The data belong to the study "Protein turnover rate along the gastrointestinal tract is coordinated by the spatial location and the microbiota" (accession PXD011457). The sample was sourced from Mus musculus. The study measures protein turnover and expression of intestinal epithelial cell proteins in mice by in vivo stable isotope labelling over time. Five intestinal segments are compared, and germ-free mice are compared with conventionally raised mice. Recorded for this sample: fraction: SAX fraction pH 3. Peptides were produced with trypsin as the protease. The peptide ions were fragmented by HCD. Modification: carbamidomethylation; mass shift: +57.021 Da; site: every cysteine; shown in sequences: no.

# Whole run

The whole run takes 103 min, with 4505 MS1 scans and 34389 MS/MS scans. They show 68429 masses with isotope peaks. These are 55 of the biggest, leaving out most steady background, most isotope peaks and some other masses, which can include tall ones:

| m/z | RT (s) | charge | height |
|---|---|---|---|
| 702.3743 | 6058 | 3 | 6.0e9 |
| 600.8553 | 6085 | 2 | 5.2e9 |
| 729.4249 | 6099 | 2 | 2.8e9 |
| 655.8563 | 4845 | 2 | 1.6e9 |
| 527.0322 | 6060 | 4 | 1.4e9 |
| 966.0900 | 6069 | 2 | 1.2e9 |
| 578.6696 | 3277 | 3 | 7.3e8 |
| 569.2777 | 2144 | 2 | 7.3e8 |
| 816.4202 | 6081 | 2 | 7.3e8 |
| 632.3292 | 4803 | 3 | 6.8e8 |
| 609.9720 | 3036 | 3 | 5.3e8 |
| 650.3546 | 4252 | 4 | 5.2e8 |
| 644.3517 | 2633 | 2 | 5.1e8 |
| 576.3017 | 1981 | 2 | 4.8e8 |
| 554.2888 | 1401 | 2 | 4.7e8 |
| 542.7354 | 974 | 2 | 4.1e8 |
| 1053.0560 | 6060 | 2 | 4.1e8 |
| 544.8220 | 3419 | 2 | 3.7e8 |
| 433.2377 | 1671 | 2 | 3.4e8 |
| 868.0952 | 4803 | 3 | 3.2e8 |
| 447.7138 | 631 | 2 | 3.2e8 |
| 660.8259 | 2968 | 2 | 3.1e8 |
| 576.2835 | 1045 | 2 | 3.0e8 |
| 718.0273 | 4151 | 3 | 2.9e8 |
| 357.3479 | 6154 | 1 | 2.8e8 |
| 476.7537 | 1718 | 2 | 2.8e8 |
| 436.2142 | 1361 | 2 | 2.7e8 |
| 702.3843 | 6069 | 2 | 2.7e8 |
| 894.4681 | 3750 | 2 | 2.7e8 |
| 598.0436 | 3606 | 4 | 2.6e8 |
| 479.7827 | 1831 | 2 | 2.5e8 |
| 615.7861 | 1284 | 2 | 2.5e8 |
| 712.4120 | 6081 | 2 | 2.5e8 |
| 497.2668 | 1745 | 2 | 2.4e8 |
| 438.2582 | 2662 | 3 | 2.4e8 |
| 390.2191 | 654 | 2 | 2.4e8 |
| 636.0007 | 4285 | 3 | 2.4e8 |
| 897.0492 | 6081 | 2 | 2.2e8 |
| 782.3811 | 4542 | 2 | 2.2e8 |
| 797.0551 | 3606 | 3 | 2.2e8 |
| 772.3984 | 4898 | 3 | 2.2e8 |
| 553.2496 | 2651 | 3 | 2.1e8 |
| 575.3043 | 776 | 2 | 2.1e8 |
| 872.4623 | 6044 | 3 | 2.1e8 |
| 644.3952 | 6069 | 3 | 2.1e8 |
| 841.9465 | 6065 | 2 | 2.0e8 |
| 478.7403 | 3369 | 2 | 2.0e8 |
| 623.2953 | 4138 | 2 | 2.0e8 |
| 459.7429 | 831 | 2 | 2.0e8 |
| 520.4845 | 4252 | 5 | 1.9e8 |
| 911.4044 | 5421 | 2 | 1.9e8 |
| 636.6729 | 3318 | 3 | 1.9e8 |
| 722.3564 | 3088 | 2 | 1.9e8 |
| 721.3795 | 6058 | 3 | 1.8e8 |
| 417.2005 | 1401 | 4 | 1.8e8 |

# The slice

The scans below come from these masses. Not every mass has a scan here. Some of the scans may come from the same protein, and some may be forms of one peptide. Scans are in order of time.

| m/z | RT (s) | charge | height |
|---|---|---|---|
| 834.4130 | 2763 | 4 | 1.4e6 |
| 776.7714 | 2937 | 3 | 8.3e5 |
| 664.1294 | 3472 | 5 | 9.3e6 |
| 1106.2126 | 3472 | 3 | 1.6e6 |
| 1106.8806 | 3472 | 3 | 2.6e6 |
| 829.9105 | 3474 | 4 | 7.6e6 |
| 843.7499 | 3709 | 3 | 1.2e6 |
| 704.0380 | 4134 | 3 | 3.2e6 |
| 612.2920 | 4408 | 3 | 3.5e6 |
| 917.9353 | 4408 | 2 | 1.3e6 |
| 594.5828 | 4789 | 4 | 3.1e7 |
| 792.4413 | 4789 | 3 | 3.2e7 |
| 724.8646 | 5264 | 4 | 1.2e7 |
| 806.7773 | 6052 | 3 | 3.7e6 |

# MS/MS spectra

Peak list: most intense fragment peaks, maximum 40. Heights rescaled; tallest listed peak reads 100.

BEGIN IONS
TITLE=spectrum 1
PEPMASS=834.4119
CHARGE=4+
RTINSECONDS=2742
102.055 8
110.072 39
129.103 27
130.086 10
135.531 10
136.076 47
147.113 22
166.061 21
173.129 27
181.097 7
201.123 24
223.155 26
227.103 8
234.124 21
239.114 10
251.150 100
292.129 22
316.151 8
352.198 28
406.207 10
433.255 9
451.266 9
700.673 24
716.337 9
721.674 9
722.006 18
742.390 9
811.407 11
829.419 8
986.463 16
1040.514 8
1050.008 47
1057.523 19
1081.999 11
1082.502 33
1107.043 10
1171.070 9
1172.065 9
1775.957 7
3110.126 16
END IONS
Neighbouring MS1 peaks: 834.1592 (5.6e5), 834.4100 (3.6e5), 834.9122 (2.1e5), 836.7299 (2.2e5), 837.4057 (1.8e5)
Peptide: LHTVYQSVELPETHQM(+15.99)LRQTCRDFAEK picked at isotope +2 (probable, 85%)
Source protein: Short-chain specific acyl-CoA dehydrogenase, mitochondrial (Acads, Q07417)
Marked peaks: imm. E at 102.055, imm. H at 110.072, y1-H2O at 129.103, y1-NH3 at 130.086, imm. Y at 136.076, y1 at 147.113, internal TV-CO at 173.129, internal TV at 201.123, a2 at 223.155, internal PE at 227.103, internal HT at 239.114, b2 at 251.150, internal YQ at 292.129, internal SVE at 316.151, b3 at 352.198, b7-H2O(2+) at 406.207, b4-H2O at 433.255, b4 at 451.266, y17(3+) at 721.674, y17(3+) M+1 at 722.006, b6 at 742.390, b7-H2O at 811.407, b7 at 829.419, b9-NH3 at 1040.514, y17-CH4SO(2+) at 1050.008, b9 at 1057.523, y17(2+) at 1081.999, y17(2+) M+1 at 1082.502

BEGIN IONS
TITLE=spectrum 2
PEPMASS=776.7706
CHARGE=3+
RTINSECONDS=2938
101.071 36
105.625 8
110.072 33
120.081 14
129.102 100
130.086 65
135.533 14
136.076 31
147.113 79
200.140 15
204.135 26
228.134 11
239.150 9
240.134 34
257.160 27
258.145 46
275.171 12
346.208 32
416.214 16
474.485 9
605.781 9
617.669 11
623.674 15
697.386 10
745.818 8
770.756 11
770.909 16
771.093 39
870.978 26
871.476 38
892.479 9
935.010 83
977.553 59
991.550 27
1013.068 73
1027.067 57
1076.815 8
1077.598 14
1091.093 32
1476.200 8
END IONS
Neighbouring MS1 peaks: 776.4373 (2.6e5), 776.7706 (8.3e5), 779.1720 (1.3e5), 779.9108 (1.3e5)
Peptide: NLLRTHTTAASARALYQLAQK picked at isotope +1 (probable, 90%)
Source protein: Phenylalanine--tRNA ligase alpha subunit (Farsa, Q8C0C7)
Marked peaks: imm. Q at 101.071, imm. H at 110.072, y1-H2O at 129.102, y1-NH3 at 130.086, imm. Y at 136.076, y1 at 147.113, a2 at 200.140, b2 at 228.134, y2-H2O at 257.160, y2-NH3 at 258.145, y2 at 275.171, y3 at 346.208, b13(2+) at 697.386, parent-NH3(3+) at 770.756, parent-NH3(3+) M+1 at 771.093, b16(2+) at 870.978, b16(2+) M+1 at 871.476, b17(2+) at 935.010, b18(2+) at 991.550, b19(2+) at 1027.067, b20(2+) at 1091.093

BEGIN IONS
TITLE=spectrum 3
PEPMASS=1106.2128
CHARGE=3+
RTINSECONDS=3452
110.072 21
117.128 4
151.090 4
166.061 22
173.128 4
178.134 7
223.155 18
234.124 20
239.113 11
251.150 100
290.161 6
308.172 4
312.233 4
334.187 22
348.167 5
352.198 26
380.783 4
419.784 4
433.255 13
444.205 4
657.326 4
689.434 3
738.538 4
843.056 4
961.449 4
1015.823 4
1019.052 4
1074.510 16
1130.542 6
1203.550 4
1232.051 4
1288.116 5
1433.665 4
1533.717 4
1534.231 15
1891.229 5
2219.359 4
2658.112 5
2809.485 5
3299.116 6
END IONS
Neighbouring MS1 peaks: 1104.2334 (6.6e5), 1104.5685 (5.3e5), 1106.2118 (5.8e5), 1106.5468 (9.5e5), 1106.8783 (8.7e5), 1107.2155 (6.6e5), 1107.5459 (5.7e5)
Peptide: LHTVYQSVELPETHQMLRQTCRDFAEK (possible, 60%)
Source protein: Short-chain specific acyl-CoA dehydrogenase, mitochondrial (Acads, Q07417), if the peptide is right
Marked peaks: imm. H at 110.072, a2 at 223.155, internal HT at 239.113, b2 at 251.150, b3-H2O at 334.187, b3 at 352.198, b4-H2O at 433.255, internal QSVE at 444.205, y18(2+) at 1130.542, y21(2+) at 1288.116, y23(2+) at 1433.665, y25(2+) at 1533.717

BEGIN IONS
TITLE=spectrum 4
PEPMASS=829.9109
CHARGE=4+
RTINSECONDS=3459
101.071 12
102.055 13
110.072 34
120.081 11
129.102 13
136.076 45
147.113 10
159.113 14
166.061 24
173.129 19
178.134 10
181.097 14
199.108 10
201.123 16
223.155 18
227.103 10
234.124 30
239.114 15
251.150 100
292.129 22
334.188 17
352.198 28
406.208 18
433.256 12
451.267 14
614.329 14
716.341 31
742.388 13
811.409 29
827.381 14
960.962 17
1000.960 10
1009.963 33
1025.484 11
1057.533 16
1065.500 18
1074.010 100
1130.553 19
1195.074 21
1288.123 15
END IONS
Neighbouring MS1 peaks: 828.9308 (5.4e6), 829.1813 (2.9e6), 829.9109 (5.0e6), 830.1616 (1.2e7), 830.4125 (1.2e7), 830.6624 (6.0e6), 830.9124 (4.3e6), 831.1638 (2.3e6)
Peptide: LHTVYQSVELPETHQMLRQTCRDFAEK (probable, 90%)
Source protein: Short-chain specific acyl-CoA dehydrogenase, mitochondrial (Acads, Q07417)
Marked peaks: imm. Q at 101.071, imm. E at 102.055, imm. H at 110.072, imm. F at 120.081, y1-H2O at 129.102, imm. Y at 136.076, y1 at 147.113, internal TV-CO at 173.129, internal PE-CO at 199.108, internal TV at 201.123, a2 at 223.155, internal PE at 227.103, internal HT at 239.114, b2 at 251.150, internal YQ at 292.129, b3-H2O at 334.188, b3 at 352.198, b7-H2O(2+) at 406.208, b4-H2O at 433.256, b4 at 451.267, b5 at 614.329, y17(3+) at 716.341, b6 at 742.388, b7-H2O at 811.409, y15(2+) at 960.962, y16(2+) at 1025.484, b9 at 1057.533, y17-NH3(2+) at 1065.500, y17(2+) at 1074.010, y18(2+) at 1130.553, y19(2+) at 1195.074, y21(2+) at 1288.123

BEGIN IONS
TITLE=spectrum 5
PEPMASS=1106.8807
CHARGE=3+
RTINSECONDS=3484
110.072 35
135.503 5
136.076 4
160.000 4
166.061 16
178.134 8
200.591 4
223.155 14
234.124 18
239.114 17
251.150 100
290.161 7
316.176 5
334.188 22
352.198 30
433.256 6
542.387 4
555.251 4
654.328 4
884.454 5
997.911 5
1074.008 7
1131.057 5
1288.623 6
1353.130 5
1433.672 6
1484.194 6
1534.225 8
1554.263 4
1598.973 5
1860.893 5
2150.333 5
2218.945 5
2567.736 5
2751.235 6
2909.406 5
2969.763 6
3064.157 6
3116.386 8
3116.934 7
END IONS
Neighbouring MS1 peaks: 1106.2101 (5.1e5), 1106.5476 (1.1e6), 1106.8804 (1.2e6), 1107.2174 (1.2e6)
Peptide: LHTVYQSVELPETHQMLRQTCRDFAEK picked at isotope +2 (possible, 60%)
Source protein: Short-chain specific acyl-CoA dehydrogenase, mitochondrial (Acads, Q07417), if the peptide is right
Marked peaks: imm. H at 110.072, imm. Y at 136.076, a2 at 223.155, internal HT at 239.114, b2 at 251.150, b3-H2O at 334.188, b3 at 352.198, b4-H2O at 433.256, y17(2+) at 1074.008, y23(2+) at 1433.672

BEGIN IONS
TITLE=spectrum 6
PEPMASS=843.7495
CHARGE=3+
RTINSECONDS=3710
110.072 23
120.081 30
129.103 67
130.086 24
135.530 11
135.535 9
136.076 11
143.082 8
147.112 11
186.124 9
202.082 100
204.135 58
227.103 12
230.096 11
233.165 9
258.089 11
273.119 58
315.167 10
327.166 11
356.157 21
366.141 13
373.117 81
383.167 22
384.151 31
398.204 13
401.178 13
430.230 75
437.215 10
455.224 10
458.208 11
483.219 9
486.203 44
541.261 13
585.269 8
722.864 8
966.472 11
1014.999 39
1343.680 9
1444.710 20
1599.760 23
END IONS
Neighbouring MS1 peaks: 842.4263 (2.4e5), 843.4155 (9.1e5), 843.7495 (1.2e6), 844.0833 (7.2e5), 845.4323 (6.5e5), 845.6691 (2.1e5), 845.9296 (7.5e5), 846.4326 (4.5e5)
Peptide: SNAAGVPCDLVTGEERLTVEPEGK picked at isotope +1 (probable, 90%)
Source protein: ATP-dependent RNA helicase SUPV3L1, mitochondrial (Supv3l1, Q80YD1)
Marked peaks: y1-H2O at 129.103, y1-NH3 at 130.086, internal AA at 143.082, y1 at 147.112, y2-H2O at 186.124, b2 at 202.082, y2 at 204.135, internal EP at 227.103, internal PC-CO at 230.096, internal PC at 258.089, b3 at 273.119, y3-H2O at 315.167, internal PCD at 373.117, b5-H2O at 383.167, b5-NH3 at 384.151, b5 at 401.178, y4 at 430.230, b6-NH3 at 483.219, internal PCDL at 486.203, y5-H2O at 541.261, internal PCDLV at 585.269, y13(2+) at 722.864, y17(2+) at 966.472, y18(2+) at 1014.999, y12 at 1343.680

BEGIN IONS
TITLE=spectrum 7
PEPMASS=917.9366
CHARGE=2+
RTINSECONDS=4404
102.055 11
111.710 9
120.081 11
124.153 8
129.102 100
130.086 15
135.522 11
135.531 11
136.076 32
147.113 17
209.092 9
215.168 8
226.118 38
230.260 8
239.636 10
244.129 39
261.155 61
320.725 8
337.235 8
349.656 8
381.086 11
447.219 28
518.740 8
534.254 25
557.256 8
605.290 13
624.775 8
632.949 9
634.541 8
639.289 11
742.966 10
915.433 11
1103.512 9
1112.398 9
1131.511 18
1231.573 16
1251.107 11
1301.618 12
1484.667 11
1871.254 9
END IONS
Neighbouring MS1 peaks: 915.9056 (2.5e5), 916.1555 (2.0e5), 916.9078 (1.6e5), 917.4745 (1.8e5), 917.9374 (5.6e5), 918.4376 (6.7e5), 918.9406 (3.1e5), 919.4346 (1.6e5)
Peptide: GDYFRYLSEVASGENK (confident, 99%)
Source protein: 14-3-3 protein beta/alpha (Ywhab, Q9CQV8)
Marked peaks: imm. E at 102.055, imm. F at 120.081, y1-H2O at 129.102, y1-NH3 at 130.086, imm. Y at 136.076, y1 at 147.113, y2-NH3 at 244.129, y2 at 261.155, y4 at 447.219, y5 at 534.254, b9-H2O(2+) at 557.256, y6 at 605.290, b5 at 639.289, b7 at 915.433, a9 at 1103.512, b9 at 1131.511, b11 at 1301.618

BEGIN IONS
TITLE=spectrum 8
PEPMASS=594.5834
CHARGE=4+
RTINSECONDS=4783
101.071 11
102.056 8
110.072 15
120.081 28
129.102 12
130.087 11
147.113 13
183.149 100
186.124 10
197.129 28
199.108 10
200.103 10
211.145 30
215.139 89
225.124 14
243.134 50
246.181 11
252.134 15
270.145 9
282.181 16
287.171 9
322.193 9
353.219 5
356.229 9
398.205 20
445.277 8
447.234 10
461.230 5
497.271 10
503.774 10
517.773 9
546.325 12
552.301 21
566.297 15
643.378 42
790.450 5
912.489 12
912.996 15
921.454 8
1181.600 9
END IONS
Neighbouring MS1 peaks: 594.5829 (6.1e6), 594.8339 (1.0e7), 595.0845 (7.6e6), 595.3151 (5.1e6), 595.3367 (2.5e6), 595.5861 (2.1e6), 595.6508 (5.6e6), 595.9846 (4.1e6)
Peptide: ELVPIAAQLDREHLFPTAQVK (probable, 90%)
Source protein: Short-chain specific acyl-CoA dehydrogenase, mitochondrial (Acads, Q07417)
Marked peaks: imm. Q at 101.071, a1 at 102.056, imm. H at 110.072, imm. F at 120.081, y1-H2O at 129.102, y1-NH3 at 130.087, y1 at 147.113, internal PI-CO at 183.149, internal VP at 197.129, internal PT at 199.108, internal AQ at 200.103, internal PI at 211.145, a2 at 215.139, b2-H2O at 225.124, b2 at 243.134, y2 at 246.181, internal PTA-H2O at 252.134, internal PTA at 270.145, internal PIA at 282.181, y6(2+) at 322.193, internal PIAA at 353.219, y3-H2O at 356.229, internal PTAQ at 398.205, y4 at 445.277, internal PTAQV at 497.271, y5 at 546.325, y6 at 643.378, y7 at 790.450, y16(2+) at 912.489, y16(2+) M+1 at 912.996

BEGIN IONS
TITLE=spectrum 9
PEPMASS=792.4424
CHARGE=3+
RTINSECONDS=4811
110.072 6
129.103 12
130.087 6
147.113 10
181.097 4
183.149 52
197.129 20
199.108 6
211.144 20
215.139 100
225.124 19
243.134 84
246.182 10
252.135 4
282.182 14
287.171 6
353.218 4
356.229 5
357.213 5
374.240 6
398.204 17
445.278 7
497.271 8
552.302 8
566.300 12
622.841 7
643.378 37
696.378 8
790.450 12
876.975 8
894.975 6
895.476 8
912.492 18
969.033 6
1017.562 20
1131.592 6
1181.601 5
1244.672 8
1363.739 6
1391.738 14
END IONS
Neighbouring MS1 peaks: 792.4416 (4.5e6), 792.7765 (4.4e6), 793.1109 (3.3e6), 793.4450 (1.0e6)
The same neutral mass as scan 8, at another charge and at about the same time. Recurring here: that scan's b2, y1, y2, y4, y6, y7 and y16(2+).
Peptide: ELVPIAAQLDREHLFPTAQVK (confident, 99%)
Source protein: Short-chain specific acyl-CoA dehydrogenase, mitochondrial (Acads, Q07417)
Marked peaks: imm. H at 110.072, y1-H2O at 129.103, y1-NH3 at 130.087, y1 at 147.113, internal PT-H2O at 181.097, internal PI-CO at 183.149, internal VP at 197.129, internal PT at 199.108, internal PI at 211.144, a2 at 215.139, b2-H2O at 225.124, b2 at 243.134, y2 at 246.182, internal PIA at 282.182, internal PIAA at 353.218, y3-H2O at 356.229, y3-NH3 at 357.213, y3 at 374.240, internal PTAQ at 398.204, y4 at 445.278, internal PTAQV at 497.271, y6 at 643.378, y7 at 790.450, y15(2+) at 876.975, y16(2+) at 912.492, y17(2+) at 969.033, y18(2+) at 1017.562

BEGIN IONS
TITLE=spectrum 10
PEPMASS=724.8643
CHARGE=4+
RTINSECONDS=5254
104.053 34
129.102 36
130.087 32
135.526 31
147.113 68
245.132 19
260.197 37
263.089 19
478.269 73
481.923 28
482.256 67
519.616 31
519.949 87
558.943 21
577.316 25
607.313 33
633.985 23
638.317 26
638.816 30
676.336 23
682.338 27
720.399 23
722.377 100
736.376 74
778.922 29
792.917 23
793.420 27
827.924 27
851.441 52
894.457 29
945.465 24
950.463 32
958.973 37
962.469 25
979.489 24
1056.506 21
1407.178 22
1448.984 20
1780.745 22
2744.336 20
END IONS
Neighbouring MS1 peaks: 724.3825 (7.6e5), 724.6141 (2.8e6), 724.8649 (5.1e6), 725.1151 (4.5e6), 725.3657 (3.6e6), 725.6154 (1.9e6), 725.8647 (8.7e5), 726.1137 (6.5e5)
Peptide: MMIGRCNRAGKPVICATQMLESMIK picked at isotope +1 (probable, 90%)
Source protein: Pyruvate kinase PKM (Pkm, P52480)
Marked peaks: imm. M at 104.053, y1-H2O at 129.102, y1-NH3 at 130.087, y1 at 147.113, internal MI at 245.132, y2 at 260.197, b2 at 263.089, y4 at 478.269, y5 at 607.313, b11(2+) at 638.317, b11(2+) M+1 at 638.816, b18(3+) at 682.338, y6 at 720.399, b13(2+) at 736.376, b14(2+) at 792.917, b14(2+) M+1 at 793.420, y7 at 851.441, y16-H2O(2+) at 894.457, b17-NH3(2+) at 950.463, b17(2+) at 958.973, y8-NH3 at 962.469, y8 at 979.489

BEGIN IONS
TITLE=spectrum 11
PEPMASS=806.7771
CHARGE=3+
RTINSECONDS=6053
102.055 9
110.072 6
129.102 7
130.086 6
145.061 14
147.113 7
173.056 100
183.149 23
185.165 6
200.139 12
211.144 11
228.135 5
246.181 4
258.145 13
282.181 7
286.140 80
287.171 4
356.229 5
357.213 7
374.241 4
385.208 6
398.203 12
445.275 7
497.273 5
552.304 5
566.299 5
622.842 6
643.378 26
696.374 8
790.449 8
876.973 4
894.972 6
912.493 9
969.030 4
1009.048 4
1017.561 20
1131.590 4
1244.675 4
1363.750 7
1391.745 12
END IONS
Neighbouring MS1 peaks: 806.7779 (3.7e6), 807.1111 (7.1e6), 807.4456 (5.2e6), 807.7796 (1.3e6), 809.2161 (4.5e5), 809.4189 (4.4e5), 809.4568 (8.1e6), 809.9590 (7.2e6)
Against scan 9, this peptide measures about 43.00 Da heavier. Recurring here: that scan's y3, y4, y6, y7, y15(2+), y16(2+), y17(2+) and y18(2+). Moved by the same mass: that scan's b2 to 286.140.
Peptide: (+43.01)-ELVPIAAQLDREHLFPTAQVK (probable, 90%)
Source protein: Short-chain specific acyl-CoA dehydrogenase, mitochondrial (Acads, Q07417)
Marked peaks: imm. E at 102.055, imm. H at 110.072, y1-H2O at 129.102, y1-NH3 at 130.086, a1 at 145.061, y1 at 147.113, b1 at 173.056, internal PI-CO at 183.149, internal QV-CO at 200.139, internal PI at 211.144, internal QV at 228.135, y2 at 246.181, a2 at 258.145, internal PIA at 282.181, b2 at 286.140, y3-H2O at 356.229, a3 at 357.213, y3 at 374.241, b3 at 385.208, internal PTAQ at 398.203, y4 at 445.275, internal PTAQV at 497.273, y6 at 643.378, y7 at 790.449, y15(2+) at 876.973, y16(2+) at 912.493, y17(2+) at 969.030, y18-NH3(2+) at 1009.048, y18(2+) at 1017.561

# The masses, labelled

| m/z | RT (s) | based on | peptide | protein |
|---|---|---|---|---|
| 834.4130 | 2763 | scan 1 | LHTVYQSVELPETHQM(+15.99)LRQTCRDFAEK picked at isotope +2 | Acads |
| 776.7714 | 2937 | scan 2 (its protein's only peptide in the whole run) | NLLRTHTTAASARALYQLAQK picked at isotope +1 | Farsa (rests on one peptide) |
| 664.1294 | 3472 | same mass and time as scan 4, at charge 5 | LHTVYQSVELPETHQMLRQTCRDFAEK | Acads |
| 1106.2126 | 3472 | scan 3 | LHTVYQSVELPETHQMLRQTCRDFAEK (uncertain) | Acads, if the peptide is right |
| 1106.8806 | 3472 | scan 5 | LHTVYQSVELPETHQMLRQTCRDFAEK picked at isotope +2 (uncertain) | Acads, if the peptide is right |
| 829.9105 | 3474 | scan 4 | LHTVYQSVELPETHQMLRQTCRDFAEK | Acads |
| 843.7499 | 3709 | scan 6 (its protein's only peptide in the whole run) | SNAAGVPCDLVTGEERLTVEPEGK picked at isotope +1 | Supv3l1 (rests on one peptide) |
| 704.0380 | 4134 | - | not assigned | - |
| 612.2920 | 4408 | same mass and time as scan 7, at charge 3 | GDYFRYLSEVASGENK | Ywhab |
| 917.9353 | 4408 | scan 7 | GDYFRYLSEVASGENK | Ywhab |
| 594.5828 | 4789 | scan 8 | ELVPIAAQLDREHLFPTAQVK | Acads |
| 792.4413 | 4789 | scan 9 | ELVPIAAQLDREHLFPTAQVK | Acads |
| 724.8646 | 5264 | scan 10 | MMIGRCNRAGKPVICATQMLESMIK picked at isotope +1 | Pkm |
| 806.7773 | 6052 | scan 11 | (+43.01)-ELVPIAAQLDREHLFPTAQVK | Acads |

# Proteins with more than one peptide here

- Scans 1, 4, 8, 9 and 11: 2 peptides of Short-chain specific acyl-CoA dehydrogenase, mitochondrial (Acads, Q07417). These scans cover residues 25-72 of its 412 residues. Scans 3 and 5 may belong here too.